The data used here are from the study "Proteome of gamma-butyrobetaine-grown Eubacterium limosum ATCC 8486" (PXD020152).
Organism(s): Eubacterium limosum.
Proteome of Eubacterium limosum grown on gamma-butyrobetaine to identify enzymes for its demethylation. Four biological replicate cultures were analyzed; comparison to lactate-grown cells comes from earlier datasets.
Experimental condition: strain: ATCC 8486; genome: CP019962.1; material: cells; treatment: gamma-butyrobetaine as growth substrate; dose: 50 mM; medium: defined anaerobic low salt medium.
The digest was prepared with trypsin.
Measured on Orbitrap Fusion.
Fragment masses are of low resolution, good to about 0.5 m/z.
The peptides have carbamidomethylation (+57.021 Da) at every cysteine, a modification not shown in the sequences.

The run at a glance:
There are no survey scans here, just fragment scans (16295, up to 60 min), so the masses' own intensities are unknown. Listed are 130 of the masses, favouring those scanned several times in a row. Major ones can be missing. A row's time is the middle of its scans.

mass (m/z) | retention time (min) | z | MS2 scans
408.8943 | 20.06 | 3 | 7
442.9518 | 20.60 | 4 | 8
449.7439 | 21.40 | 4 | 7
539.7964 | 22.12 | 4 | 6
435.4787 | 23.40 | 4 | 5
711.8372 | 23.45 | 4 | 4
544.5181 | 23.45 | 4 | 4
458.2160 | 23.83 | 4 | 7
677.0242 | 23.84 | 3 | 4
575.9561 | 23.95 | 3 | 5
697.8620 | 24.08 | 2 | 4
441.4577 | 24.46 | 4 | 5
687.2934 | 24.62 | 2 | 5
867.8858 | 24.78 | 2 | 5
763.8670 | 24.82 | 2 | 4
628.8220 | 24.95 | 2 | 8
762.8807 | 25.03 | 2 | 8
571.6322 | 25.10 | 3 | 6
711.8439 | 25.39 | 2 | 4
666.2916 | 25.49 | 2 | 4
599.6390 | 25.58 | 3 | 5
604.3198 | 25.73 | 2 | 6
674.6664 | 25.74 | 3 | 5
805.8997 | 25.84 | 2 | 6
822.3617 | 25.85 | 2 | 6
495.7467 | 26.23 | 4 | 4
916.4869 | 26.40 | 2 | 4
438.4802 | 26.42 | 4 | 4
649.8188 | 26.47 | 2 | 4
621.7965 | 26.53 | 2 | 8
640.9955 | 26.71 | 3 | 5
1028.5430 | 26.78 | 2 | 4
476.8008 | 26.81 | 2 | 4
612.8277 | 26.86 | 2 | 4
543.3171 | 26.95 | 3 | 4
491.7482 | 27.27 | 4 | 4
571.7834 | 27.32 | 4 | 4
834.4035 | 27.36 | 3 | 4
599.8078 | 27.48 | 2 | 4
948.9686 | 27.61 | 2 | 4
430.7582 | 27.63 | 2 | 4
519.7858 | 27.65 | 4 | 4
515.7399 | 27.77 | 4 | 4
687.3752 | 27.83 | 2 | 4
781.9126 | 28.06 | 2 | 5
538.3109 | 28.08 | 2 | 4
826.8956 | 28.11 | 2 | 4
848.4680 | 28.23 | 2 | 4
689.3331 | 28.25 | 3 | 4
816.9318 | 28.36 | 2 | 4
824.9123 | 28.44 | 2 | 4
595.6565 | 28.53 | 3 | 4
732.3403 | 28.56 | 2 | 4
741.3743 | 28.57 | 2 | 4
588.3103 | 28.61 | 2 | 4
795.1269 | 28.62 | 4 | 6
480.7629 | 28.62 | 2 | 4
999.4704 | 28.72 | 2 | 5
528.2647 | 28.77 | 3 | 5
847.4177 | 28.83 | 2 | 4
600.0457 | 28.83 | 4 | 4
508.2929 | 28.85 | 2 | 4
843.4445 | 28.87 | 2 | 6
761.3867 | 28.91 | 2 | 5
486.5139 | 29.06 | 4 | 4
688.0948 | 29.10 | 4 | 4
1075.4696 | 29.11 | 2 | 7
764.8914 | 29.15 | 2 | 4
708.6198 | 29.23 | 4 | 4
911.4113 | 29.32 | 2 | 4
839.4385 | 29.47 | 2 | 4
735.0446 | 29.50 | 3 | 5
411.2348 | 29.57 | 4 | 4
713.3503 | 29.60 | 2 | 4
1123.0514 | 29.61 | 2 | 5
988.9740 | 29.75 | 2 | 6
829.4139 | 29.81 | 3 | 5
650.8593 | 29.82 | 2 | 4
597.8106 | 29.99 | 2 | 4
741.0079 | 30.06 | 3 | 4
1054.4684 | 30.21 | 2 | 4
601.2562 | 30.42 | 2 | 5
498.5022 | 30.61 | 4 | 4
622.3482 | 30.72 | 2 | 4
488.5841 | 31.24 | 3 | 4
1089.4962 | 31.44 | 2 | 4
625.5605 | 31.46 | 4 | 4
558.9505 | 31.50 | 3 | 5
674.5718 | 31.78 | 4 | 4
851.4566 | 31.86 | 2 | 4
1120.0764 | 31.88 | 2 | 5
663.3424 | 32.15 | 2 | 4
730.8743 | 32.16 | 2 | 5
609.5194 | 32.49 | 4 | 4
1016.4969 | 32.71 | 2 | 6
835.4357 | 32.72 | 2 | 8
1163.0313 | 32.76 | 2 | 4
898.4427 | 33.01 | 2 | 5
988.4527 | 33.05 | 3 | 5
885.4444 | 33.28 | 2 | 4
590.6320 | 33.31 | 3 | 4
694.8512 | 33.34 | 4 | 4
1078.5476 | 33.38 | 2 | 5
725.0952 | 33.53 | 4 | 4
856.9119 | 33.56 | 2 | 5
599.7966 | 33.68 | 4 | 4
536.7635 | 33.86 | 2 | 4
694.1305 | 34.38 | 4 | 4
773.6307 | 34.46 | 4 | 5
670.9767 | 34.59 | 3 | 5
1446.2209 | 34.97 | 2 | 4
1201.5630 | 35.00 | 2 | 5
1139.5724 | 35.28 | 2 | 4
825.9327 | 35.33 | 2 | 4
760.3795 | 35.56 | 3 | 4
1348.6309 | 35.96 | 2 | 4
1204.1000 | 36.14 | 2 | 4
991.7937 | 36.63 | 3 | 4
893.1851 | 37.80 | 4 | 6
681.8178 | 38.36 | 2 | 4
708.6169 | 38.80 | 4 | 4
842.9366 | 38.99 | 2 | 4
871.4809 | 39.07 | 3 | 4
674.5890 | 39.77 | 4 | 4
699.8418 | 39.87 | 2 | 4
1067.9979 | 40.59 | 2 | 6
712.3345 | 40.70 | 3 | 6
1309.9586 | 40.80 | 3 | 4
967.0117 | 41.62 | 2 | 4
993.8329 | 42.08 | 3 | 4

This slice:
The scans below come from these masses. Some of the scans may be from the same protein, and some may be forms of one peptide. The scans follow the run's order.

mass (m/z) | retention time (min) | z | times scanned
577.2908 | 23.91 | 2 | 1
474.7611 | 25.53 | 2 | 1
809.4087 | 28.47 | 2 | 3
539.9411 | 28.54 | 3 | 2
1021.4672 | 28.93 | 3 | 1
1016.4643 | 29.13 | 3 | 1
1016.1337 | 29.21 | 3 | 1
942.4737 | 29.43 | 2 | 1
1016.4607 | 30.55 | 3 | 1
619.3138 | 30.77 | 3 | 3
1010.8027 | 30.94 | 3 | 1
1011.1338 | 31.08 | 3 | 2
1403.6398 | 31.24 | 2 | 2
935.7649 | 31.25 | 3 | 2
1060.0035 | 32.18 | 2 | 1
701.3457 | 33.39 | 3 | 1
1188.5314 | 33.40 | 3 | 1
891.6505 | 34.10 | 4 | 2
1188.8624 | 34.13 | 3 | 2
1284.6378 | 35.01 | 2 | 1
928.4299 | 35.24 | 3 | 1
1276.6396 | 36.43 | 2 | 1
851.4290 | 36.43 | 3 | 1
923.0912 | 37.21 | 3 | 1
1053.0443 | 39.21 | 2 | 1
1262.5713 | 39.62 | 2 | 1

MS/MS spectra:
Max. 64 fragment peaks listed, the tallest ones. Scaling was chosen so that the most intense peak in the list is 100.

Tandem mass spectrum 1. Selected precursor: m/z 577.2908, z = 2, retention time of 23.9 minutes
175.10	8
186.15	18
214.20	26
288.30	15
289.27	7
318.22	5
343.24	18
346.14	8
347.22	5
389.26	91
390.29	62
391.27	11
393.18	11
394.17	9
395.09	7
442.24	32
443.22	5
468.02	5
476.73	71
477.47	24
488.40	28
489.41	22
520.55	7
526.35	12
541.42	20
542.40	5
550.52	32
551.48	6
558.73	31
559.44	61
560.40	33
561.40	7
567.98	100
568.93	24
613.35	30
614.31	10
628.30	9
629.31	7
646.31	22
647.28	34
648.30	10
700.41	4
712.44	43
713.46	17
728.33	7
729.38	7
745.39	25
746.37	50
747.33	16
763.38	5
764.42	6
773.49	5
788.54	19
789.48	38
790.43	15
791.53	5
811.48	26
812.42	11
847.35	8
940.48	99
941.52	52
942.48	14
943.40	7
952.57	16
Peak annotations: a2 = 186.15; b2 = 214.20; b3 = 343.24; y3-NH3 = 346.14; b4 = 442.24; b4 13C = 443.22; y9(2+) = 520.55; y4 = 526.35; b5 = 541.42; b5 13C = 542.40; y5 = 613.35; y5 13C = 614.31; b6 = 628.30; y6 = 712.44; y6 13C = 713.46; a7 = 763.38; b7-H2O = 773.49; y7 = 811.48; y7 13C = 812.42; y8 = 940.48; y8 13C = 941.52
Possible identities:
  NVEVVSYDTK [99%]
Source protein: ABC transporter substrate-binding protein (B2M23_08740, A0AAC9W369)

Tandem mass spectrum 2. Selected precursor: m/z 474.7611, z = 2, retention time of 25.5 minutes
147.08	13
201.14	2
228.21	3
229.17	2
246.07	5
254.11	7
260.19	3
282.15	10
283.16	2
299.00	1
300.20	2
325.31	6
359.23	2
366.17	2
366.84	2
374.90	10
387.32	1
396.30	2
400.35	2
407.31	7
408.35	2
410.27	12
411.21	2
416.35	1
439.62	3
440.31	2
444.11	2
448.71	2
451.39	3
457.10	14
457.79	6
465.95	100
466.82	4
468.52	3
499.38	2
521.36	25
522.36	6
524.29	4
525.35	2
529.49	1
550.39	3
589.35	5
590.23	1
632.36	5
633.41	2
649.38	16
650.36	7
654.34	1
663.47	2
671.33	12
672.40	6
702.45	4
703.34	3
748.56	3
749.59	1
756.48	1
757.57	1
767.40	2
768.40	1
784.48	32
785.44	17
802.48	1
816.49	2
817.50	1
Peak annotations: y1 = 147.08; b2 = 201.14; y2 = 260.19; b3-H2O = 282.15; y5(2+) = 325.31; y6(2+) = 374.90; y3 = 407.31; y3 13C = 408.35; b4-H2O or y7(2+) = 410.27; p-H2O(2+) = 465.95; y4 = 521.36; y4 13C = 522.36; b5-H2O = 524.29; y5-NH3 = 632.36; y5-NH3 13C = 633.41; y5 = 649.38; y5 13C = 650.36; b6-H2O = 671.33; y6 = 748.56; y6 13C = 749.59; b7-H2O = 784.48
Possible identities:
  EAVQNFIK [99%]
Source protein: ABC transporter substrate-binding protein (B2M23_08740, A0AAC9W369)

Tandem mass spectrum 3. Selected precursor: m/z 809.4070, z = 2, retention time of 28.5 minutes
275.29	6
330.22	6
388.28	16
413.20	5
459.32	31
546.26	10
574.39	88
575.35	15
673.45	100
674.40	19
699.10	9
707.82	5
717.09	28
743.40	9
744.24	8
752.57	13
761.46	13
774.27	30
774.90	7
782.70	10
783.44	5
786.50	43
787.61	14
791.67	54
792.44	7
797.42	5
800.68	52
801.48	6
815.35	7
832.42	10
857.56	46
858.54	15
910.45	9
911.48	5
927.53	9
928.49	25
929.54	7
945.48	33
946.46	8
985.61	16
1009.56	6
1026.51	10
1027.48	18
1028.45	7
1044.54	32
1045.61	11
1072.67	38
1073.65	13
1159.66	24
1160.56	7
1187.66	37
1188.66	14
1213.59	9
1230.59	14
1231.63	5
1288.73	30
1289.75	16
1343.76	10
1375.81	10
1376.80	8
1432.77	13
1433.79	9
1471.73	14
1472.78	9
Peak annotations: y2 = 275.29; b4 = 330.22; y3 = 388.28; b5-H2O = 413.20; y4 = 459.32; b6 = 546.26; y5 = 574.39; y5 13C = 575.35; y6 = 673.45; y6 13C = 674.40; y14-H2O(2+) = 707.82; y14(2+) = 717.09; b8-H2O or y15-H2O(2+) = 743.40; y15(2+) = 752.57; b8 = 761.46; y7 = 786.50; y7 13C = 787.61; p-H2O(2+) = 800.68; b9-NH3 = 815.35; b9 = 832.42; y8 = 857.56; y8 13C = 858.54; b10-H2O = 927.53; b10-NH3 = 928.49; b10-NH3 13C = 929.54; b10 = 945.48; b10 13C = 946.46; y9 = 985.61; b11-H2O = 1026.51; b11-NH3 = 1027.48; b11-NH3 13C = 1028.45; b11 = 1044.54; b11 13C = 1045.61; y10 = 1072.67; y10 13C = 1073.65; b12 = 1159.66; b12 13C = 1160.56; y11 = 1187.66; y11 13C = 1188.66; b13-NH3 = 1213.59; b13 = 1230.59; b13 13C = 1231.63; y12 = 1288.73; y12 13C = 1289.75; b14 = 1343.76; y13 = 1375.81; y13 13C = 1376.80; y14 = 1432.77; y14 13C = 1433.79; b15 = 1471.73; b15 13C = 1472.78
Possible identities:
  NAGSTDSQAIVDALQK [99%]
Source protein: ABC transporter substrate-binding protein (B2M23_08740, A0AAC9W369)

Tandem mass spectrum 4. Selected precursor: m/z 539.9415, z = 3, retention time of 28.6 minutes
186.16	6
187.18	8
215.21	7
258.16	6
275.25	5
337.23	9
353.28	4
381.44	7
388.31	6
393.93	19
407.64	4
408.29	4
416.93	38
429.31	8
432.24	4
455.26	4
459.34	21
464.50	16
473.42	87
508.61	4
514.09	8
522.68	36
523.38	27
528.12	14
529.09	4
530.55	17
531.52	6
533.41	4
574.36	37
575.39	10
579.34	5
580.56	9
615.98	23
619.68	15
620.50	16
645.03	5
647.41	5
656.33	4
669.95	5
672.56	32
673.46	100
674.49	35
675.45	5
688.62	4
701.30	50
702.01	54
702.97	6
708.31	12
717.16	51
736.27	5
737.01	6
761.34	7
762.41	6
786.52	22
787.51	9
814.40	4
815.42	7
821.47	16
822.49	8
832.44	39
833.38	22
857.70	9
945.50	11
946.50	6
Same neutral mass as scan 3, in a different charge state and at about the same time. Recurring here: that scan's y2, y3, y4, y5, y6, y7, y8 and y14(2+).
Peak annotations: b2 = 186.16; a3 = 215.21; y2-NH3 = 258.16; y2 = 275.25; y6(2+) = 337.23; y3 = 388.31; y7(2+) = 393.93; b9(2+) = 416.93; y8(2+) = 429.31; y4 = 459.34; b10-H2O(2+) = 464.50; b10(2+) = 473.42; b11(2+) = 522.68; y5 = 574.36; y5 13C = 575.39; b12(2+) = 580.56; b13(2+) = 615.98; y12(2+) = 645.03; b14(2+) = 672.56; y6 = 673.46; y6 13C = 674.49; y13(2+) = 688.62; y14(2+) = 717.16; b8 = 761.34; y7 = 786.52; y7 13C = 787.51; b9-H2O = 814.40; b9-NH3 = 815.42; b9 = 832.44; b9 13C = 833.38; y8 = 857.70; b10 = 945.50; b10 13C = 946.50
Possible identities:
  NAGSTDSQAIVDALQK [99%]
Source protein: ABC transporter substrate-binding protein (B2M23_08740, A0AAC9W369)

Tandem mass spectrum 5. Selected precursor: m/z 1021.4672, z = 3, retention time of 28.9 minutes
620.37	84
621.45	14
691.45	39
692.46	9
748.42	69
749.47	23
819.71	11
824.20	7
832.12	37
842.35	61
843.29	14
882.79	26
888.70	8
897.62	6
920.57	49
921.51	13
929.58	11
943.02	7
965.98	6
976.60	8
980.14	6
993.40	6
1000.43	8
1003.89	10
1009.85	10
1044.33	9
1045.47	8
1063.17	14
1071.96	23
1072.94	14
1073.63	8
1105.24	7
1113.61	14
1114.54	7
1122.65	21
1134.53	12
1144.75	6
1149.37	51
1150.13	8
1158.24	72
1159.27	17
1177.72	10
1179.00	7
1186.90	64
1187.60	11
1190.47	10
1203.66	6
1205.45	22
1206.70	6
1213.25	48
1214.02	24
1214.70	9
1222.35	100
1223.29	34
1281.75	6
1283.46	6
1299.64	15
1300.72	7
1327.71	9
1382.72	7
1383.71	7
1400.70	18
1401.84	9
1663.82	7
Peak annotations: y5 = 620.37; y5 13C = 621.45; y6 = 691.45; y6 13C = 692.46; y7 = 748.42; y17(2+) = 832.12; y18(2+) = 882.79; y9 = 920.57; y9 13C = 921.51; b17(2+) or y27(3+) = 929.58; b8 = 976.60; y21(2+) = 1044.33; b20-H2O(2+) = 1063.17; b20(2+) = 1071.96; b9 = 1073.63; b21-H2O(2+) = 1113.61; b21(2+) = 1122.65; y11 = 1134.53; b22-H2O(2+) = 1149.37; b22(2+) = 1158.24; b23-H2O(2+) = 1177.72; b23(2+) = 1186.90; y12-H2O = 1187.60; b24-H2O(2+) = 1213.25; b24(2+) = 1222.35; b11 = 1299.64; b11 13C = 1300.72; b26(2+) = 1327.71; b12-H2O = 1382.72; b12-NH3 = 1383.71; b12 = 1400.70; b12 13C = 1401.84
Possible identities:
  EM(+15.99)AHDDNM(+15.99)PILTPTSTAADVTAGAPNSFR [98%]
Source protein: ABC transporter substrate-binding protein (B2M23_08740, A0AAC9W369)

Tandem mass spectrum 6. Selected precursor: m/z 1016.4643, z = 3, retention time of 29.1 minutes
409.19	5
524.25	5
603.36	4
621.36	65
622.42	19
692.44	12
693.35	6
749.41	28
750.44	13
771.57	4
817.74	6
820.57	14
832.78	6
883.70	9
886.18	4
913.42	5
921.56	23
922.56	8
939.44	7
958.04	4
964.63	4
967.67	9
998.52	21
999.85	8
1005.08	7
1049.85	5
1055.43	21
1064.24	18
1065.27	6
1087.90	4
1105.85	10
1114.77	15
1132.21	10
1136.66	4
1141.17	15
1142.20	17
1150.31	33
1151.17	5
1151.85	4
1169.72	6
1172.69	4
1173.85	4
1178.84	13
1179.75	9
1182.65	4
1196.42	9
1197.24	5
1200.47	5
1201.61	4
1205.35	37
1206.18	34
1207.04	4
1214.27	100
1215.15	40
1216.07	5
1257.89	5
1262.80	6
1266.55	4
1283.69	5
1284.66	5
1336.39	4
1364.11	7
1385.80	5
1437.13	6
Against scan 5, the neutral mass is about 15.01 Da lighter. Shifted by that mass, divided by the ion's charge: that scan's b20(2+) to 1064.24, b21(2+) to 1114.77, b22(2+) to 1150.31.
Peak annotations: y3 = 409.19; y4 = 524.25; y5-H2O = 603.36; y5 = 621.36; y5 13C = 622.42; y6 = 692.44; y6 13C = 693.35; y7 = 749.41; y7 13C = 750.44; y8 = 820.57; b16(2+) = 886.18; y9 = 921.56; y9 13C = 922.56; y19(2+) = 939.44; b20(2+) = 1064.24; b21-H2O(2+) = 1105.85; b21(2+) = 1114.77; b22-H2O(2+) = 1141.17; b22(2+) = 1150.31; b23-H2O(2+) = 1169.72; b23(2+) = 1178.84; b24-H2O(2+) = 1205.35; b24(2+) = 1214.27; b25(2+) = 1262.80; b11-NH3 = 1266.55; b11 = 1283.69; b11 13C = 1284.66; b28(2+) = 1437.13
Possible identities:
  EMAHDDNM(+15.99)PILTPTSTAADVTAGAPN(+0.98)SFR [50%]
  EM(+15.99)AHDDNMPILTPTSTAADVTAGAPN(+0.98)SFR [40%]
Source protein: ABC transporter substrate-binding protein (B2M23_08740, A0AAC9W369)

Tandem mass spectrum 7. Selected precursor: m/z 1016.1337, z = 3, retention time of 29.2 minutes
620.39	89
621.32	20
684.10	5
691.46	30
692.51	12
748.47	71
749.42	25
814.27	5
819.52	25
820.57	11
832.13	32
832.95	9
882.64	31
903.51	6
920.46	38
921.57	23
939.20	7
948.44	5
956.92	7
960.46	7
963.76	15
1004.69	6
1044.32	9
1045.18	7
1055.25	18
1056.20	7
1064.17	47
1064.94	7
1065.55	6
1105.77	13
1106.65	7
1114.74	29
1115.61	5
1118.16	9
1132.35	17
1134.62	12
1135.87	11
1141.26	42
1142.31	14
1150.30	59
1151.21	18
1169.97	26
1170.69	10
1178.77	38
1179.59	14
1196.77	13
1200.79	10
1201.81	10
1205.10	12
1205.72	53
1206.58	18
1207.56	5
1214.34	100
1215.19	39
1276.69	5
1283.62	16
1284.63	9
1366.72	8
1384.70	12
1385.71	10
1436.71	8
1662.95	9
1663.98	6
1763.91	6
Compared with scan 5, the neutral mass is about 16.00 Da lighter. The peaks in common include scan 5's y5, y6, y7, y9, y11, y17(2+), y18(2+) and y21(2+). Shifted by that mass, divided by the ion's charge: scan 5's b8 to 960.46, b11 to 1283.62, b12 to 1384.70, b20(2+) to 1064.17, b21(2+) to 1114.74.
Peak annotations: y5 = 620.39; y5 13C = 621.32; y6 = 691.46; y6 13C = 692.51; y7 = 748.47; y7 13C = 749.42; y8 = 819.52; y8 13C = 820.57; y17(2+) = 832.13; y18(2+) = 882.64; y9-NH3 = 903.51; y9 = 920.46; y19(2+) = 939.20; b18(2+) = 956.92; b8 = 960.46; y21(2+) = 1044.32; b20-H2O(2+) = 1055.25; b20(2+) = 1064.17; b21-H2O(2+) = 1105.77; b21(2+) = 1114.74; y11 = 1134.62; b22-H2O(2+) = 1141.26; b22(2+) = 1150.30; b23(2+) = 1178.77; b24-H2O(2+) = 1205.10; y12 = 1205.72; y12 13C = 1206.58; b24(2+) = 1214.34; y13 = 1276.69; b11 = 1283.62; b11 13C = 1284.63; b12-H2O = 1366.72; b12 = 1384.70; b28(2+) = 1436.71; y17 = 1662.95; y17 13C = 1663.98; y18 = 1763.91
Possible identities:
  EM(+15.99)AHDDNMPILTPTSTAADVTAGAPNSFR [55%]
  EMAHDDNM(+15.99)PILTPTSTAADVTAGAPNSFR [40%]
Source protein: ABC transporter substrate-binding protein (B2M23_08740, A0AAC9W369)

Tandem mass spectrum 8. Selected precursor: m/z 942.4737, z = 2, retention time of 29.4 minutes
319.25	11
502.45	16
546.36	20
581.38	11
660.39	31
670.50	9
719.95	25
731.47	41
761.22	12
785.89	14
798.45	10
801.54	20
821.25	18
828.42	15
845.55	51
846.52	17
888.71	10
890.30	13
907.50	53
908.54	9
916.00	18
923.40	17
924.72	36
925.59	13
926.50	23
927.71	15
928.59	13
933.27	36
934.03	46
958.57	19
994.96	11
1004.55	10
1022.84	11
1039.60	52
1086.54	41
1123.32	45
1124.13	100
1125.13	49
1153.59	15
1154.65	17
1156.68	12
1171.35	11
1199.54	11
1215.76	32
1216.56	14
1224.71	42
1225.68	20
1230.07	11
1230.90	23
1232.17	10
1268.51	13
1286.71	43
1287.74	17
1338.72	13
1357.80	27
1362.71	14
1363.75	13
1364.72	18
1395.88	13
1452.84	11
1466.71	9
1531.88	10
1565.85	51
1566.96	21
Peak annotations: y3 = 319.25; y6 = 546.36; b6-NH3 = 581.38; y7 = 660.39; y8 = 731.47; b8 = 798.45; y9-NH3 = 828.42; y9 = 845.55; y9 13C = 846.52; b9 = 926.50; p-H2O(2+) = 933.27; y10 = 958.57; b10 = 1039.60; y11 = 1086.54; b11 = 1153.59; y12 = 1215.76; b12 = 1224.71; b12 13C = 1225.68; y13 = 1286.71; y13 13C = 1287.74; b13 = 1338.72; y14 = 1357.80; b14 = 1395.88; b15 or y15-H2O = 1452.84; b16 = 1565.85; b16 13C = 1566.96
Possible identities:
  NGIELAAEQINANGGIN(+0.98)GK [90%]
Source protein: ABC transporter substrate-binding protein (B2M23_08740, A0AAC9W369)

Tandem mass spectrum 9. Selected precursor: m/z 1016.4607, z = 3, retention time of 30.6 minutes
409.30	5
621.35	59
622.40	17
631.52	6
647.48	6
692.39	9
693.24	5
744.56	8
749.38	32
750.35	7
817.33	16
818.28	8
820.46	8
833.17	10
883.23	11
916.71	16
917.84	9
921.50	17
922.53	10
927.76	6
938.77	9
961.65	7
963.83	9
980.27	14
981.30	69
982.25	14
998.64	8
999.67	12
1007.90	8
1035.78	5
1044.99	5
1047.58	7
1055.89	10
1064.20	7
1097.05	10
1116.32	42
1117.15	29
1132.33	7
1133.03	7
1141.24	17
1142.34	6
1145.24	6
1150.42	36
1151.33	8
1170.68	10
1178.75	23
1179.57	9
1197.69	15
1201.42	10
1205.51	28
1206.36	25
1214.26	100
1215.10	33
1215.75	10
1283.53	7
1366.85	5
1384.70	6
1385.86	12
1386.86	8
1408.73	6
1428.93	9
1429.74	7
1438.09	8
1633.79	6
Peak annotations: y3 = 409.30; y5 = 621.35; y5 13C = 622.40; y6 = 692.39; y6 13C = 693.24; y7 = 749.38; y7 13C = 750.35; y8 = 820.46; y18(2+) = 883.23; y9 = 921.50; y9 13C = 922.53; y21-H2O(2+) = 1035.78; b20(2+) = 1064.20; b22-H2O(2+) = 1141.24; b22(2+) = 1150.42; b10 = 1170.68; b23(2+) = 1178.75; b24-NH3(2+) or b24-H2O(2+) = 1205.51; b24(2+) = 1214.26; b11 = 1283.53; b12 = 1384.70
Possible identities:
  EMAHDDNM(+15.99)PILTPTSTAADVTAGAPN(+0.98)SFR [50%]
  EM(+15.99)AHDDNMPILTPTSTAADVTAGAPN(+0.98)SFR [40%]
Source protein: ABC transporter substrate-binding protein (B2M23_08740, A0AAC9W369)

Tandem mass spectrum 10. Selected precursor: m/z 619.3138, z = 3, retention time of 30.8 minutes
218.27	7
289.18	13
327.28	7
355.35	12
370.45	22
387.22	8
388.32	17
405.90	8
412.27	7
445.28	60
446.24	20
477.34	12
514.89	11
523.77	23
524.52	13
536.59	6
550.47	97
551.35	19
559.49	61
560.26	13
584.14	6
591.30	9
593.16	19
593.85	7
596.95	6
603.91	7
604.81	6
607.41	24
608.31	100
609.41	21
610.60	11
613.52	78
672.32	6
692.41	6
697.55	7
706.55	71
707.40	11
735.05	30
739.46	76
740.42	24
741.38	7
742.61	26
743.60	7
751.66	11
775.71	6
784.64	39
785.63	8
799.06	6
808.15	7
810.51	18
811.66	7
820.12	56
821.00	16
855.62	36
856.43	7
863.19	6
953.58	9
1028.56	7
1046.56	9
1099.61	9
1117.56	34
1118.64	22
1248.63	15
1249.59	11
Peak annotations: y2 = 218.27; y3 = 289.18; a4 = 327.28; b4 = 355.35; y7(2+) = 370.45; b8(2+) = 387.22; y4 = 388.32; y8(2+) = 405.90; b5 = 412.27; y5 = 445.28; y5 13C = 446.24; b11-H2O(2+) = 514.89; b11(2+) = 523.77; b12-H2O(2+) = 550.47; b12(2+) = 559.49; y6-NH3 = 591.30; y12(2+) = 593.16; y6 = 608.31; y6 13C = 609.41; p-H2O(3+) = 613.52; b7 = 672.32; b14-H2O(2+) = 697.55; b14(2+) = 706.55; b15(2+) = 735.05; y7 = 739.46; y7 13C = 740.42; y15-H2O(2+) = 742.61; y15(2+) = 751.66; b16(2+) = 784.64; y16-H2O(2+) = 799.06; y16(2+) = 808.15; y8 = 810.51; y8 13C = 811.66; b17(2+) = 820.12; b18(2+) = 855.62; b11-H2O = 1028.56; b11 = 1046.56; b12-H2O = 1099.61; b12 = 1117.56; b12 13C = 1118.64; b13 = 1248.63; b13 13C = 1249.59
Possible identities:
  IGALGPYTGDTAMYGVAAK [99%]
Source protein: ABC transporter substrate-binding protein (B2M23_08740, A0AAC9W369)

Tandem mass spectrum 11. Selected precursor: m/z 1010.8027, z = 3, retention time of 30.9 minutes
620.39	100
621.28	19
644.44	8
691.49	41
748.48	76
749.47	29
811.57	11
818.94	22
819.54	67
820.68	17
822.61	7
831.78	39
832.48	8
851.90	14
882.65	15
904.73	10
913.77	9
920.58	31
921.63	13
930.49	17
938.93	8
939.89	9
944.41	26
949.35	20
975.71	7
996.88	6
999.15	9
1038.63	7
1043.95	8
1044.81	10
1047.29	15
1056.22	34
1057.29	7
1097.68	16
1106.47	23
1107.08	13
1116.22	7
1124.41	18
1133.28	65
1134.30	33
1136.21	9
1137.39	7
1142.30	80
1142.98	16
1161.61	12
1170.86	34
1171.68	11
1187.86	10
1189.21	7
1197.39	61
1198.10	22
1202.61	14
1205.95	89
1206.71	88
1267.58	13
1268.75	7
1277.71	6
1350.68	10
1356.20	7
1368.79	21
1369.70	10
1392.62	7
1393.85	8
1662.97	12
Against scan 5, the neutral mass is about 31.99 Da lighter. Shared peaks include scan 5's y5, y6, y7, y9, y17(2+) and y18(2+). Shifted by that mass, divided by the ion's charge: that scan's b8 to 944.41, b11 to 1267.58, b12 to 1368.79, b20(2+) to 1056.22, b21(2+) to 1106.47.
Peak annotations: y5 = 620.39; y5 13C = 621.28; y6 = 691.49; y7 = 748.48; y7 13C = 749.47; y8 = 819.54; y8 13C = 820.68; y17(2+) = 831.78; y18(2+) = 882.65; b17-H2O(2+) = 904.73; b17(2+) = 913.77; y9 = 920.58; y9 13C = 921.63; y19(2+) = 938.93; b8 = 944.41; b18(2+) = 949.35; b20-H2O(2+) = 1047.29; b20(2+) = 1056.22; b21-H2O(2+) = 1097.68; b21(2+) = 1106.47; b22-H2O(2+) = 1133.28; b22(2+) = 1142.30; b23-H2O(2+) = 1161.61; b23(2+) = 1170.86; b24-H2O(2+) = 1197.39; b24(2+) = 1205.95; b11 = 1267.58; b11 13C = 1268.75; b12 = 1368.79; b12 13C = 1369.70; y17 = 1662.97
Possible identities:
  EMAHDDNMPILTPTSTAADVTAGAPNSFR [90%]
Source protein: ABC transporter substrate-binding protein (B2M23_08740, A0AAC9W369)

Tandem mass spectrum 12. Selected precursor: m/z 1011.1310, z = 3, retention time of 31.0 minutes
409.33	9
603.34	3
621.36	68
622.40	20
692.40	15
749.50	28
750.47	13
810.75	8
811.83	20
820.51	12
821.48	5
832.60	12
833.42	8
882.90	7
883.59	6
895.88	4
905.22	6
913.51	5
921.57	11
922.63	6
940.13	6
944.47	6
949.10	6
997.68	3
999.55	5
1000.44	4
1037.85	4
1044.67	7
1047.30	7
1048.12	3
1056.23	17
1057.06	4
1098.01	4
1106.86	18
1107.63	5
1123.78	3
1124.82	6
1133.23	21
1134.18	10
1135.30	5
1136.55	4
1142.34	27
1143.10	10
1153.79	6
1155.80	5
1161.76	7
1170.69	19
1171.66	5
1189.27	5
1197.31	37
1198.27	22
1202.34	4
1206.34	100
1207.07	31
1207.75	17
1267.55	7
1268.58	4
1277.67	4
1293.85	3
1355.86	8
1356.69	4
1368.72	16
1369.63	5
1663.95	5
Against scan 11, the neutral mass is about 0.98 Da heavier. Shared peaks include scan 11's b12, b17(2+), b18(2+), b20(2+), b21(2+), b22(2+), b23(2+) and b24(2+).
Peak annotations: y3 = 409.33; y5-H2O = 603.34; y5 = 621.36; y5 13C = 622.40; y6 = 692.40; y7 = 749.50; y7 13C = 750.47; y8 = 820.51; y8 13C = 821.48; y17(2+) = 832.60; b17(2+) = 913.51; y9 = 921.57; y9 13C = 922.63; b8 = 944.47; b18(2+) = 949.10; b19-H2O(2+) = 997.68; y21(2+) = 1044.67; b20(2+) = 1056.23; b21(2+) = 1106.86; b22-H2O(2+) = 1133.23; b10-H2O = 1136.55; b22(2+) = 1142.34; b23-H2O(2+) = 1161.76; b23(2+) = 1170.69; b24-H2O(2+) = 1197.31; b24(2+) = 1206.34; b11 = 1267.55; b11 13C = 1268.58; y13 = 1277.67; b27(2+) = 1355.86; b12 = 1368.72; b12 13C = 1369.63; y17 = 1663.95
Possible identities:
  EMAHDDNMPILTPTSTAADVTAGAPN(+0.98)SFR [85%]
Source protein: ABC transporter substrate-binding protein (B2M23_08740, A0AAC9W369)

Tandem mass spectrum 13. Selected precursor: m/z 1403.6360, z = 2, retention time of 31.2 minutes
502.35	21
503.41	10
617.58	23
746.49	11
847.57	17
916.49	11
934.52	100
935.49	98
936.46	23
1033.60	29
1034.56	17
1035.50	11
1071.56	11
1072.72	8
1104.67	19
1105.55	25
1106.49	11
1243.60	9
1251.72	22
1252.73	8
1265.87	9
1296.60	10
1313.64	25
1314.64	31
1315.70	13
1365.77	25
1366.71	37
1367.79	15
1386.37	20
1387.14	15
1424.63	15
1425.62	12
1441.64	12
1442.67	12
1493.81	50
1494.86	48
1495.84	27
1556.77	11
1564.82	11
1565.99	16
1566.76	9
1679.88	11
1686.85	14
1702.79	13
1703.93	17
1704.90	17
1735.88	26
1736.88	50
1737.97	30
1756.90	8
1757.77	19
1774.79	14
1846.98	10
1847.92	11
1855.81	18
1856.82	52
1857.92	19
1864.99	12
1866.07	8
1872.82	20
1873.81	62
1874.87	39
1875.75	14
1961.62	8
Peak annotations: y6 = 502.35; y13-H2O(2+) or y7 = 617.58; y8 = 746.49; y9 = 847.57; y10-H2O = 916.49; y10 = 934.52; y11 = 1033.60; y11 13C = 1034.56; b8 = 1071.56; b8 13C = 1072.72; y12 = 1104.67; y13 = 1251.72; y13 13C = 1252.73; b11-NH3 = 1296.60; b11 = 1313.64; y14 = 1365.77; b13-NH3 = 1424.63; b13-NH3 13C = 1425.62; b13 = 1441.64; b13 13C = 1442.67; y16 = 1493.81; y16 13C = 1494.86; y17 = 1564.82; b15 = 1702.79; b15 13C = 1703.93; y19 = 1735.88; b16-NH3 = 1756.90; y20-NH3 = 1846.98; y20-NH3 13C = 1847.92; b17-NH3 = 1855.81; b17 = 1872.82
Possible identities:
  VCYLDEYQGNAGANFAVSTEN(+0.98)GGLGAK [80%]
Source protein: ABC transporter substrate-binding protein (B2M23_08740, A0AAC9W369), if the peptide is right

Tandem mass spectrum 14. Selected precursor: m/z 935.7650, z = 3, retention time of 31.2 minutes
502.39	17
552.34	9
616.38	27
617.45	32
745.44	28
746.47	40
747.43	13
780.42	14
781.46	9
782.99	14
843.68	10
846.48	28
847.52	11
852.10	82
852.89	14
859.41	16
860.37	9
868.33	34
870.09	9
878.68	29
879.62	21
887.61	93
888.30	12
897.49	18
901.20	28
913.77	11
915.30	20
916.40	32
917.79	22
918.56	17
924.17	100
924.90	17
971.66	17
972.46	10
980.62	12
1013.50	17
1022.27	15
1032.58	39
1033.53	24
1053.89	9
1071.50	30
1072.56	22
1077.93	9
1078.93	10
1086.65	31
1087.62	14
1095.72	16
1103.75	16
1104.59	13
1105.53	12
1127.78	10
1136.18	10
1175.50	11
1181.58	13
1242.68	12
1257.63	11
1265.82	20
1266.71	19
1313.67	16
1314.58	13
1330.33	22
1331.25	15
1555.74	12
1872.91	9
Peak annotations: y6 = 502.39; y12(2+) = 552.34; y7 = 616.38; y8 = 745.44; b6 = 780.42; b6 13C = 781.46; y9 = 846.48; y9 13C = 847.52; b15(2+) = 852.10; y19(2+) = 868.33; b16(2+) = 887.61; b18-H2O(2+) = 971.66; b18(2+) = 980.62; y21(2+) = 1013.50; y11 = 1032.58; y11 13C = 1033.53; b8 = 1071.50; b8 13C = 1072.56; y22(2+) = 1077.93; b20-H2O(2+) = 1086.65; b20(2+) = 1095.72; y12 = 1103.75; y12 13C = 1104.59; b10 = 1242.68; b11 = 1313.67; b11 13C = 1314.58; b26(2+) = 1330.33; b14 = 1555.74; b17 = 1872.91
Possible identities:
  VCYLDEYQGNAGANFAVSTENGGLGAK [99%]
Source protein: ABC transporter substrate-binding protein (B2M23_08740, A0AAC9W369)

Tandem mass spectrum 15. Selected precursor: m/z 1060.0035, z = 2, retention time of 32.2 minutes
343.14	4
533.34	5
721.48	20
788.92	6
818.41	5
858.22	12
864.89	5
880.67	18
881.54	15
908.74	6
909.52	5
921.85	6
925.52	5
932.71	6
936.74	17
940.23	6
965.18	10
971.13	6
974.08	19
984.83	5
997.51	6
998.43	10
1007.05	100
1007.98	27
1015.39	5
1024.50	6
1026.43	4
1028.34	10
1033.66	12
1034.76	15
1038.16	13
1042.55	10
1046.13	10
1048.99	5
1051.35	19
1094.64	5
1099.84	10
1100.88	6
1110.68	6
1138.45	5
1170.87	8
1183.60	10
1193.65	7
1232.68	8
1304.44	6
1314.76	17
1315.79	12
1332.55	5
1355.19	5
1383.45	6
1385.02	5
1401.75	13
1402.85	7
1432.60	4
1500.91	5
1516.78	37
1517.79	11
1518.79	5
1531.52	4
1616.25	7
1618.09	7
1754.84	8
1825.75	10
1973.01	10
Peak annotations: y5-H2O = 533.34; y7 = 721.48; y9 = 936.74; y19-H2O(2+) = 965.18; y19(2+) = 974.08; p-H2O(2+) = 1051.35; b12 = 1183.60; y13 = 1314.76; y13 13C = 1315.79; y14 = 1401.75; y14 13C = 1402.85; y15 = 1516.78; y15 13C = 1517.79; b18 = 1754.84; b20 = 1973.01
Possible identities:
  TAAM(+15.99)LVN(+0.98)SGSAYSQGLADAFK [98%]
Source protein: ABC transporter substrate-binding protein (B2M23_08740, A0AAC9W369)

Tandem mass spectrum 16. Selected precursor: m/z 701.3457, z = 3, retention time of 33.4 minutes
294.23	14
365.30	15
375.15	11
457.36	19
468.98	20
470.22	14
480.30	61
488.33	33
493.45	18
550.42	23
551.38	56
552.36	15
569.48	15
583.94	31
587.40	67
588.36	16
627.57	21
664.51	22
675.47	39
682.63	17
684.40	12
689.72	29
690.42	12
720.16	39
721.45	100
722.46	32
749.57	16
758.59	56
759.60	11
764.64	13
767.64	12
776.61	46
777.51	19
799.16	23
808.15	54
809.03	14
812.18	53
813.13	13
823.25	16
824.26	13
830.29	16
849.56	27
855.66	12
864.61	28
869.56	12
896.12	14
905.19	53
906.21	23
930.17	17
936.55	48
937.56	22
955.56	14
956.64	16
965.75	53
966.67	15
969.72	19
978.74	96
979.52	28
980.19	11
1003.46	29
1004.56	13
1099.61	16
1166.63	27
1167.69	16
Compared with scan 15, the neutral mass is about 16.98 Da lighter. The peaks in common include scan 15's y7 and y9. Shifted by that mass, divided by the ion's charge: scan 15's b12 to 1166.63, y19(2+) to 965.75.
Peak annotations: y2 = 294.23; y3 = 365.30; b4 = 375.15; y9(2+) = 468.98; y4 = 480.30; b5 = 488.33; b11-H2O(2+) = 493.45; y10(2+) = 550.42; y5 = 551.38; y5 13C = 552.36; b12(2+) = 583.94; b6 = 587.40; b6 13C = 588.36; b13(2+) = 627.57; y6 = 664.51; b14-H2O(2+) = 682.63; b7-NH3 = 684.40; b15(2+) = 720.16; y7 = 721.45; y7 13C = 722.46; y15(2+) = 758.59; b16-H2O(2+) = 767.64; b16(2+) = 776.61; y16(2+) = 808.15; b17(2+) = 812.18; y8 = 849.56; y17(2+) = 864.61; b18(2+) = 869.56; b19-H2O(2+) = 896.12; b19(2+) = 905.19; y18(2+) = 930.17; y9 = 936.55; y9 13C = 937.56; y19(2+) = 965.75; b20-H2O(2+) = 969.72; b20(2+) = 978.74; b11 = 1003.46; b11 13C = 1004.56; y10 = 1099.61; b12 = 1166.63; b12 13C = 1167.69
Possible identities:
  TAAMLVNSGSAYSQGLADAFK [99%]
Source protein: ABC transporter substrate-binding protein (B2M23_08740, A0AAC9W369)

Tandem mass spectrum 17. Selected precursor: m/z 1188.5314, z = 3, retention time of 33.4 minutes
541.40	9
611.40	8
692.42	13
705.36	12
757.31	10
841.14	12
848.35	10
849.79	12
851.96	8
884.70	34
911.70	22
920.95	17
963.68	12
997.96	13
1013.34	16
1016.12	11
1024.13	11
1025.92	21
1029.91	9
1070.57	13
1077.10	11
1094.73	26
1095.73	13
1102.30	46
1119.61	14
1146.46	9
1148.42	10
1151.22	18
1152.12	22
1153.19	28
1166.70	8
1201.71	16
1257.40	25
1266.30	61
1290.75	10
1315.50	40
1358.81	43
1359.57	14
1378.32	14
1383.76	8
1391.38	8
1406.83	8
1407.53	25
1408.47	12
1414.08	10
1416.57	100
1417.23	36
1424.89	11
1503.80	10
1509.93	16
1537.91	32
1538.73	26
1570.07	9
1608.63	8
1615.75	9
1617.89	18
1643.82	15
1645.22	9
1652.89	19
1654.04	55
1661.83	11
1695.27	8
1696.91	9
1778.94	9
Peak annotations: y12(2+) = 692.42; a7 = 705.36; b8 = 848.35; y16(2+) = 884.70; y19(2+) = 1013.34; y20(2+) = 1094.73; y31(3+) = 1102.30; y21(2+) = 1152.12; y22(2+) = 1201.71; y24(2+) = 1315.50; y25(2+) = 1358.81; y12 = 1383.76; y26(2+) = 1416.57; y28(2+) = 1537.91; y15 = 1696.91
Possible identities:
  FIGGDGWDSVQVDYADAAQGQYFANHYAADSPK [90%]
Source protein: ABC transporter substrate-binding protein (B2M23_08740, A0AAC9W369)

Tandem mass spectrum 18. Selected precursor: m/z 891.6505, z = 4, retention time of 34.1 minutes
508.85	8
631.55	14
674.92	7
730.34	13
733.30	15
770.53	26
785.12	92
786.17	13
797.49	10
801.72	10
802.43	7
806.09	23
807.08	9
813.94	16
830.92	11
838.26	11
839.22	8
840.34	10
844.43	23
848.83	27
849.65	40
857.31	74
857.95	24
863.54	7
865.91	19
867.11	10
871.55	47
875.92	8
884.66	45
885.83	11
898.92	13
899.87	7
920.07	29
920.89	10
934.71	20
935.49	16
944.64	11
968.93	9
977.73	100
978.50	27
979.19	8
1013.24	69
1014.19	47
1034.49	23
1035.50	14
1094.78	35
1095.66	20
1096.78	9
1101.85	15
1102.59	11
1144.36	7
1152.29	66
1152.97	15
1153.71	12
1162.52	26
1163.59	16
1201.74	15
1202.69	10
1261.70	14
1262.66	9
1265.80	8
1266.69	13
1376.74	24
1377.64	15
Same neutral mass as scan 17, in a different charge state. Recurring here: scan 17's y16(2+), y19(2+), y20(2+), y21(2+) and y22(2+).
Peak annotations: y20(3+) = 730.34; b7 or y7-H2O = 733.30; y14(2+) = 785.12; y22(3+) = 801.72; y23(3+) = 844.43; b16(2+) = 863.54; y16(2+) = 884.66; b17(2+) = 898.92; y17(2+) = 920.07; b18(2+) = 934.71; y18(2+) = 977.73; y19(2+) = 1013.24; b10 = 1034.49; b10 13C = 1035.50; y20(2+) = 1094.78; y21(2+) = 1152.29; b11 = 1162.52; b11 13C = 1163.59; y22(2+) = 1201.74; b12 = 1261.70; b12 13C = 1262.66; y23(2+) = 1265.80; b13 = 1376.74; b13 13C = 1377.64
Possible identities:
  FIGGDGWDSVQVDYADAAQGQYFANHYAADSPK [90%]
Source protein: ABC transporter substrate-binding protein (B2M23_08740, A0AAC9W369)

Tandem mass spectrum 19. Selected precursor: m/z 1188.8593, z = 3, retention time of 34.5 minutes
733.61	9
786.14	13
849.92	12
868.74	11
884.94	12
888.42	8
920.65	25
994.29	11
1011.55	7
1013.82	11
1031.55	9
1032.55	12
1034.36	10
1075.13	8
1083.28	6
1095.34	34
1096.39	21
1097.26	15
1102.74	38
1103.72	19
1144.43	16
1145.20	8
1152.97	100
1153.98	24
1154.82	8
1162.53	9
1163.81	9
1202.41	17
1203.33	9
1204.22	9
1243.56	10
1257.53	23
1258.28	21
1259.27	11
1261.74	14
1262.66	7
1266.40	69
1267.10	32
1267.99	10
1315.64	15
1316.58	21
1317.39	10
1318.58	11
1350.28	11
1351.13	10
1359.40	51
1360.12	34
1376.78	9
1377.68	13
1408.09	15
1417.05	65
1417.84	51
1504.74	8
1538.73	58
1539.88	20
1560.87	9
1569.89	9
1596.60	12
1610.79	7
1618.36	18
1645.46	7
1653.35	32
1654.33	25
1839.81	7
Compared with scan 18, the neutral mass is about 0.98 Da heavier. Shared peaks include scan 18's b10, b11, b12, b13 and y16(2+).
Peak annotations: y16(2+) = 884.94; y8 = 888.42; y17(2+) = 920.65; y19(2+) = 1013.82; b10 = 1034.36; y30(3+) = 1083.28; y20(2+) = 1095.34; b11-H2O = 1144.43; y21(2+) = 1152.97; b11 = 1162.53; y22(2+) = 1202.41; b12-H2O = 1243.56; b12 = 1261.74; b12 13C = 1262.66; y23(2+) = 1266.40; y24(2+) = 1315.64; y25-H2O(2+) = 1350.28; y25(2+) = 1359.40; b13 = 1376.78; y26(2+) = 1417.05; y14 = 1569.89; b15 = 1610.79; y17 = 1839.81
Possible identities:
  FIGGDGWDSVQVDYADAAQGQYFAN(+0.98)HYAADSPK [60%]
  FIGGDGWDSVQVDYADAAQGQ(+0.98)YFANHYAADSPK [20%]
  FIGGDGWDSVQVDYADAAQ(+0.98)GQYFANHYAADSPK [5%]
Source protein: ABC transporter substrate-binding protein (B2M23_08740, A0AAC9W369)

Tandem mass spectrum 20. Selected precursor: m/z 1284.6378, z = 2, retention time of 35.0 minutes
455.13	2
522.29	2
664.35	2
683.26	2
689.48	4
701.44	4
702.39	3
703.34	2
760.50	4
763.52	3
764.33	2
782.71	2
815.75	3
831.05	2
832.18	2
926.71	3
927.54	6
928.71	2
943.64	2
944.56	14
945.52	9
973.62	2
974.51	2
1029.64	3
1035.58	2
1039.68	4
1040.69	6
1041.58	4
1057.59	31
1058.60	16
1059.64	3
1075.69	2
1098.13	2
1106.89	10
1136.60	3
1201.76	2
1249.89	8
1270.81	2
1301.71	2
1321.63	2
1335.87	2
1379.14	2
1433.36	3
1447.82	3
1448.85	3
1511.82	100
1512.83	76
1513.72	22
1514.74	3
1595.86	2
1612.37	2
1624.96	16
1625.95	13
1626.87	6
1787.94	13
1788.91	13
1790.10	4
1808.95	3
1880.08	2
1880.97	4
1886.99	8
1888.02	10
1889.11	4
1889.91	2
Peak annotations: b6-H2O = 664.35; y6 = 689.48; y7 = 760.50; b7-H2O = 763.52; b8-NH3 = 927.54; b8-NH3 13C = 928.71; b8 = 944.56; b8 13C = 945.52; y9 = 973.62; a9 = 1029.64; b9-H2O = 1039.68; b9-NH3 = 1040.69; b9-NH3 13C = 1041.58; b9 = 1057.59; b9 13C = 1058.60; y19(2+) = 1106.89; y13 = 1511.82; y13 13C = 1512.83; b13 = 1595.86; y14 = 1624.96; y14 13C = 1625.95; y15 = 1787.94; y15 13C = 1788.91; b15 = 1808.95; b16 = 1880.08; y16 = 1886.99; y16 13C = 1888.02
Possible identities:
  ELNPEVVYIPDYYNVAGPIM(+15.99)QK [90%]
Source protein: ABC transporter substrate-binding protein (B2M23_08740, A0AAC9W369)

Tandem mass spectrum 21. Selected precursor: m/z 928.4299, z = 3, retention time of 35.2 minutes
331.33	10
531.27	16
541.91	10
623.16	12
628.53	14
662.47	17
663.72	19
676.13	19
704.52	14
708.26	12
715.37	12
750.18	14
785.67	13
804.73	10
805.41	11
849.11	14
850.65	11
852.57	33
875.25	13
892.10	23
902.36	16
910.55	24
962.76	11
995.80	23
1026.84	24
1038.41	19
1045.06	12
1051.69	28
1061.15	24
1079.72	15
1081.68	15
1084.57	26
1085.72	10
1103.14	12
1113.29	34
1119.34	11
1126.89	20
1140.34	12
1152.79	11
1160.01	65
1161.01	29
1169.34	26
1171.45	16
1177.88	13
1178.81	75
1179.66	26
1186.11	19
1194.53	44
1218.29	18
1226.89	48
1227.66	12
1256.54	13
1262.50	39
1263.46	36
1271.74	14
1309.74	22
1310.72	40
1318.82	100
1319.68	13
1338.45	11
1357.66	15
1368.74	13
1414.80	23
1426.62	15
Peak annotations: y3 = 331.33; y5 = 531.27; b5 = 623.16; b12(2+) = 628.53; y6 = 662.47; b14-H2O(2+) = 704.52; y13(2+) = 708.26; b16(2+) = 852.57; y8 = 875.25; y20(2+) = 1045.06; b20(2+) = 1061.15; b10 = 1113.29; b21(2+) = 1126.89; y11 = 1194.53; b23(2+) = 1226.89; b24(2+) = 1262.50; b25-H2O(2+) = 1309.74; b25(2+) = 1318.82; y12 = 1357.66; b13 = 1368.74; y13 = 1414.80
Possible identities:
  DKYSEAANSFAALGYDGM(+15.99)NVMAEAIK picked at isotope +1 [98%]
Source protein: ABC transporter substrate-binding protein (B2M23_08740, A0AAC9W369)

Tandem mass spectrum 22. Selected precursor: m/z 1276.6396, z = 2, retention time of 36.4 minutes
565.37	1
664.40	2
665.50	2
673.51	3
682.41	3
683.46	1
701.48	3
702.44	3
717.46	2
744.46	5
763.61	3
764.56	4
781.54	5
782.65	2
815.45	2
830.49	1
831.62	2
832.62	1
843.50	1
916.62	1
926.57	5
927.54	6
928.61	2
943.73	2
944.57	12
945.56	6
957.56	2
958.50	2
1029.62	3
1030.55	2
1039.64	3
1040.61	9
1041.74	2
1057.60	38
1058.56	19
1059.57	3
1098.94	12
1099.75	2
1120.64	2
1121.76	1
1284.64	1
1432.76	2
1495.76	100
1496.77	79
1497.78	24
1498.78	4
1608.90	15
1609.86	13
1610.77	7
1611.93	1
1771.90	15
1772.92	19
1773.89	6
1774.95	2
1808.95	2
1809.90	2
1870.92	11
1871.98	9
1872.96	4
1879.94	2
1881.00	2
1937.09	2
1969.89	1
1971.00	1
Compared with scan 20, this peptide measures about 16.00 Da lighter. Shared peaks include that scan's b8, b9, b15 and b16. Moved by the same mass: that scan's y6 to 673.51, y7 to 744.46, y9 to 957.56, y13 to 1495.76, y14 to 1608.90.
Peak annotations: b6-H2O = 664.40; y6 = 673.51; b6 = 682.41; b6 13C = 683.46; y7 = 744.46; b7-NH3 = 764.56; b7 = 781.54; b7 13C = 782.65; y8 = 843.50; b8-H2O = 926.57; b8-NH3 = 927.54; b8-NH3 13C = 928.61; b8 = 944.57; b8 13C = 945.56; y9 = 957.56; a9 = 1029.62; b9-H2O = 1039.64; b9-NH3 = 1040.61; b9-NH3 13C = 1041.74; b9 = 1057.60; b9 13C = 1058.56; y19(2+) = 1098.94; y10 = 1120.64; y10 13C = 1121.76; b12 = 1432.76; y13 = 1495.76; y13 13C = 1496.77; y14 = 1608.90; y14 13C = 1609.86; y15 = 1771.90; y15 13C = 1772.92; b15 = 1808.95; b15 13C = 1809.90; y16 = 1870.92; y16 13C = 1871.98; b16 = 1879.94; b16 13C = 1881.00; b17 = 1937.09
Possible identities:
  ELNPEVVYIPDYYNVAGPIMQK [99%]
Source protein: ABC transporter substrate-binding protein (B2M23_08740, A0AAC9W369)

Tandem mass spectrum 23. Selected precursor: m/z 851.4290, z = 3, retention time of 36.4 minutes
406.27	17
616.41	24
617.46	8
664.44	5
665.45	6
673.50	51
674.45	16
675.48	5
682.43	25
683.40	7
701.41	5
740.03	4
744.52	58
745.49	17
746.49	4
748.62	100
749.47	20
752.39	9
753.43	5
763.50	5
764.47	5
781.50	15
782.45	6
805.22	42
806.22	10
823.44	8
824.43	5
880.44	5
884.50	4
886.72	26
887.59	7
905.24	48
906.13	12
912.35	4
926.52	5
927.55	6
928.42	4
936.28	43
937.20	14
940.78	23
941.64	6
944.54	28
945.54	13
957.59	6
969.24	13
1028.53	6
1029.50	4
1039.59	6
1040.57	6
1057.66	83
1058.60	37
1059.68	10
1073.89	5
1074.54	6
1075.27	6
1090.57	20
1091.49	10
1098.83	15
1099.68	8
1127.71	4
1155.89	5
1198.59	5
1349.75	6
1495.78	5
The same neutral mass as scan 22, in a different charge state and at about the same time. The peaks in common include that scan's b7, b8, b9, y6, y7, y9, y13 and y19(2+).
Peak annotations: y3 = 406.27; y5 = 616.41; y5 13C = 617.46; b6-H2O = 664.44; b6-NH3 = 665.45; y6 = 673.50; y6 13C = 674.45; b6 = 682.43; b6 13C = 683.40; y7 = 744.52; y7 13C = 745.49; y13(2+) = 748.62; b7-H2O = 763.50; b7-NH3 = 764.47; b7 = 781.50; b7 13C = 782.45; y14(2+) = 805.22; y15(2+) = 886.72; b15(2+) = 905.24; b8-H2O = 926.52; y16(2+) = 936.28; b16(2+) = 940.78; b8 = 944.54; b8 13C = 945.54; y9 = 957.59; b17(2+) = 969.24; b9-H2O = 1039.59; b9 = 1057.66; b9 13C = 1058.60; y19(2+) = 1098.83; y20(2+) = 1155.89; y13 = 1495.78
Possible identities:
  ELNPEVVYIPDYYNVAGPIMQK [99%]
Source protein: ABC transporter substrate-binding protein (B2M23_08740, A0AAC9W369)

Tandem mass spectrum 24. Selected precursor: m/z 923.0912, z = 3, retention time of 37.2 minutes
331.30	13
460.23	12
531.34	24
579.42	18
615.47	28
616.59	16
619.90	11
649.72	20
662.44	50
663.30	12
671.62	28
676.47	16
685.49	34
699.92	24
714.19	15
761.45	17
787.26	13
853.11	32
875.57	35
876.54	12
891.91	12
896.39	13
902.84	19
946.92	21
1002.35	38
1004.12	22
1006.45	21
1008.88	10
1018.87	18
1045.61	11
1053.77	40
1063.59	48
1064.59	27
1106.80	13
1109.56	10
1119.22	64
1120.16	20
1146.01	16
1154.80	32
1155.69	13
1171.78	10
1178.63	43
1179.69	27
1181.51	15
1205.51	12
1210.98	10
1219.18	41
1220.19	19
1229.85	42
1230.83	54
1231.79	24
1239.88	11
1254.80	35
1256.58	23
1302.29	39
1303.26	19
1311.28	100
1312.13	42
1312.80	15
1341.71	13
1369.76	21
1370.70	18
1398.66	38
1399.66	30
Peak annotations: y3 = 331.30; y4 = 460.23; y5 = 531.34; y6 = 662.44; y6 13C = 663.30; y12(2+) = 671.62; b13-H2O(2+) or b6-H2O = 676.47; b13(2+) = 685.49; y13(2+) = 699.92; b14(2+) = 714.19; y7 = 761.45; b16(2+) = 853.11; y8 = 875.57; y8 13C = 876.54; b18(2+) = 946.92; y19(2+) = 1002.35; b19(2+) = 1004.12; y9 = 1006.45; y10-H2O = 1045.61; b20(2+) = 1053.77; y10 = 1063.59; y10 13C = 1064.59; b21(2+) = 1119.22; b22(2+) = 1154.80; y11 = 1178.63; y11 13C = 1179.69; y23(2+) = 1181.51; b23(2+) = 1219.18; b24(2+) = 1254.80; b12 = 1256.58; b25-H2O(2+) = 1302.29; b25(2+) = 1311.28; y12 = 1341.71; b13 = 1369.76; b13 13C = 1370.70; y13 = 1398.66; y13 13C = 1399.66
Possible identities:
  DKYSEAAN(+0.98)SFAALGYDGMNVMAEAIK [80%]
Source protein: ABC transporter substrate-binding protein (B2M23_08740, A0AAC9W369), if the peptide is right

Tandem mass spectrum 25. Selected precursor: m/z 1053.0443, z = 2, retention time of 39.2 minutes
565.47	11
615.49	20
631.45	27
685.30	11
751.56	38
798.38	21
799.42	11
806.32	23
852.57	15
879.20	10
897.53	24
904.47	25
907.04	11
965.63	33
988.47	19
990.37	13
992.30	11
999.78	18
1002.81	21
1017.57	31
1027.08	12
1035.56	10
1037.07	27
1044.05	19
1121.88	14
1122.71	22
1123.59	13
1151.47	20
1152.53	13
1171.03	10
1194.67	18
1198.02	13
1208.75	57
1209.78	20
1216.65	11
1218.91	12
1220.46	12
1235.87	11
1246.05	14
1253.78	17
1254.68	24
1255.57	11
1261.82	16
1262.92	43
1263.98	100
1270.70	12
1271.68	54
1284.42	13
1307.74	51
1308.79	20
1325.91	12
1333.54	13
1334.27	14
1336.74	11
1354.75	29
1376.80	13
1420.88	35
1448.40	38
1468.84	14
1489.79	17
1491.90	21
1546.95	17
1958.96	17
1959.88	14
Peak annotations: y5 = 565.47; b7 = 685.30; y7 = 751.56; b8 = 798.38; b8 13C = 799.42; y8 = 852.57; b9 = 897.53; y9 = 965.63; p-H2O(2+) = 1044.05; b12-H2O = 1122.71; y11 = 1151.47; y11 13C = 1152.53; y12 = 1208.75; y12 13C = 1209.78; b13-H2O = 1235.87; b13 = 1253.78; y13 = 1307.74; y13 13C = 1308.79; b14-H2O = 1336.74; b14 = 1354.75; y14 = 1420.88; y15 = 1491.90; b20 = 1958.96; b20 13C = 1959.88
Possible identities:
  DQDGVVAIVGSVLTGESM(+15.99)AIK [99%]
Source protein: ABC transporter substrate-binding protein (B2M23_08740, A0AAC9W369)

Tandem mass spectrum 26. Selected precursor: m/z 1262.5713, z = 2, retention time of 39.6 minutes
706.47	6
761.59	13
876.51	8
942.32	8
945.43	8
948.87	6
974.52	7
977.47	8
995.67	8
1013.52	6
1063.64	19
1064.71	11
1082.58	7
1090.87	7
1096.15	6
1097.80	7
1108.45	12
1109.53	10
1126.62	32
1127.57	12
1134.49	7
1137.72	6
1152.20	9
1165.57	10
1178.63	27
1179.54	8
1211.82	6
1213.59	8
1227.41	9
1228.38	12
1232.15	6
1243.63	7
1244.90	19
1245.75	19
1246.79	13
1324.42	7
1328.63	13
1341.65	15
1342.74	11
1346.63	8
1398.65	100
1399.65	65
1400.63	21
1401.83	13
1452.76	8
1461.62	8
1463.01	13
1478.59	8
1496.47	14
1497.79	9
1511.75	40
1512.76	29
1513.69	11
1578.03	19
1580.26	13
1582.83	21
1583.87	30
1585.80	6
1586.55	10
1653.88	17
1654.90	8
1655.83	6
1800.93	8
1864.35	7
Peak annotations: b7-H2O = 706.47; y7 = 761.59; b9 = 942.32; b10 = 1013.52; y10 = 1063.64; y10 13C = 1064.71; b11 = 1126.62; b11 13C = 1127.57; y22(2+) = 1137.72; b12-H2O = 1165.57; y11 = 1178.63; y11 13C = 1179.54; b13-H2O = 1328.63; y12 = 1341.65; y12 13C = 1342.74; b13 = 1346.63; y13 = 1398.65; y13 13C = 1399.65; b14 = 1461.62; y14 = 1511.75; y14 13C = 1512.76; y15 = 1582.83; y16 = 1653.88; y16 13C = 1654.90; y17 = 1800.93
Possible identities:
  YSEAAN(+0.98)SFAALGYDGMNVMAEAIK [80%]
Source protein: ABC transporter substrate-binding protein (B2M23_08740, A0AAC9W369), if the peptide is right

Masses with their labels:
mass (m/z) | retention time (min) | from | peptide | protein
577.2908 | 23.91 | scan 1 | NVEVVSYDTK | ABC transporter substrate-binding protein (A0AAC9W369)
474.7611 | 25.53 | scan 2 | EAVQNFIK | ABC transporter substrate-binding protein (A0AAC9W369)
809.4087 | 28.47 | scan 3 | NAGSTDSQAIVDALQK | ABC transporter substrate-binding protein (A0AAC9W369)
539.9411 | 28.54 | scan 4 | NAGSTDSQAIVDALQK | ABC transporter substrate-binding protein (A0AAC9W369)
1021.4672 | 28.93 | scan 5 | EM(+15.99)AHDDNM(+15.99)PILTPTSTAADVTAGAPNSFR | ABC transporter substrate-binding protein (A0AAC9W369)
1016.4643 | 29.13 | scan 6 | EMAHDDNM(+15.99)PILTPTSTAADVTAGAPN(+0.98)SFR (site uncertain) | ABC transporter substrate-binding protein (A0AAC9W369)
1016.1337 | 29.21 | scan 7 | EM(+15.99)AHDDNMPILTPTSTAADVTAGAPNSFR (site uncertain) | ABC transporter substrate-binding protein (A0AAC9W369)
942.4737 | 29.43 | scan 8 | NGIELAAEQINANGGIN(+0.98)GK | ABC transporter substrate-binding protein (A0AAC9W369)
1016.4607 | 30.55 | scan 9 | EMAHDDNM(+15.99)PILTPTSTAADVTAGAPN(+0.98)SFR (site uncertain) | ABC transporter substrate-binding protein (A0AAC9W369)
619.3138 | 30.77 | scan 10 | IGALGPYTGDTAMYGVAAK | ABC transporter substrate-binding protein (A0AAC9W369)
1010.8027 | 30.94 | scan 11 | EMAHDDNMPILTPTSTAADVTAGAPNSFR | ABC transporter substrate-binding protein (A0AAC9W369)
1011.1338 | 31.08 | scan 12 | EMAHDDNMPILTPTSTAADVTAGAPN(+0.98)SFR | ABC transporter substrate-binding protein (A0AAC9W369)
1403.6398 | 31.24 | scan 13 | VCYLDEYQGNAGANFAVSTEN(+0.98)GGLGAK (uncertain) | ABC transporter substrate-binding protein (A0AAC9W369), if the peptide is right
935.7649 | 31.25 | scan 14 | VCYLDEYQGNAGANFAVSTENGGLGAK | ABC transporter substrate-binding protein (A0AAC9W369)
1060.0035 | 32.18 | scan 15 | TAAM(+15.99)LVN(+0.98)SGSAYSQGLADAFK | ABC transporter substrate-binding protein (A0AAC9W369)
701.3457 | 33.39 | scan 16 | TAAMLVNSGSAYSQGLADAFK | ABC transporter substrate-binding protein (A0AAC9W369)
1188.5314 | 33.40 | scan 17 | FIGGDGWDSVQVDYADAAQGQYFANHYAADSPK | ABC transporter substrate-binding protein (A0AAC9W369)
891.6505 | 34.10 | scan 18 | FIGGDGWDSVQVDYADAAQGQYFANHYAADSPK | ABC transporter substrate-binding protein (A0AAC9W369)
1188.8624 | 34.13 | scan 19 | FIGGDGWDSVQVDYADAAQGQYFAN(+0.98)HYAADSPK (site uncertain) | ABC transporter substrate-binding protein (A0AAC9W369)
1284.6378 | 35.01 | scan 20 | ELNPEVVYIPDYYNVAGPIM(+15.99)QK | ABC transporter substrate-binding protein (A0AAC9W369)
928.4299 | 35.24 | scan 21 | DKYSEAANSFAALGYDGM(+15.99)NVMAEAIK picked at isotope +1 | ABC transporter substrate-binding protein (A0AAC9W369)
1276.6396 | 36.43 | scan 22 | ELNPEVVYIPDYYNVAGPIMQK | ABC transporter substrate-binding protein (A0AAC9W369)
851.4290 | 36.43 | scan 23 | ELNPEVVYIPDYYNVAGPIMQK | ABC transporter substrate-binding protein (A0AAC9W369)
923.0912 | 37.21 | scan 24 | DKYSEAAN(+0.98)SFAALGYDGMNVMAEAIK (uncertain) | ABC transporter substrate-binding protein (A0AAC9W369), if the peptide is right
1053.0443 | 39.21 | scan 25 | DQDGVVAIVGSVLTGESM(+15.99)AIK | ABC transporter substrate-binding protein (A0AAC9W369)
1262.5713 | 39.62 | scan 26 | YSEAAN(+0.98)SFAALGYDGMNVMAEAIK (uncertain) | ABC transporter substrate-binding protein (A0AAC9W369), if the peptide is right

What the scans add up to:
- Scans 1, 2, 3, 4, 5, 6, 7, 8, 9, 10, 11, 12, 14, 15, 16, 17, 18, 19, 20, 21, 22, 23 and 25: 12 peptides of ABC transporter substrate-binding protein (B2M23_08740, A0AAC9W369). These scans cover residues 38-85, 100-197, 229-250, 260-300 and 304-345 of its 388 residues. Scans 13, 24 and 26 may belong here too.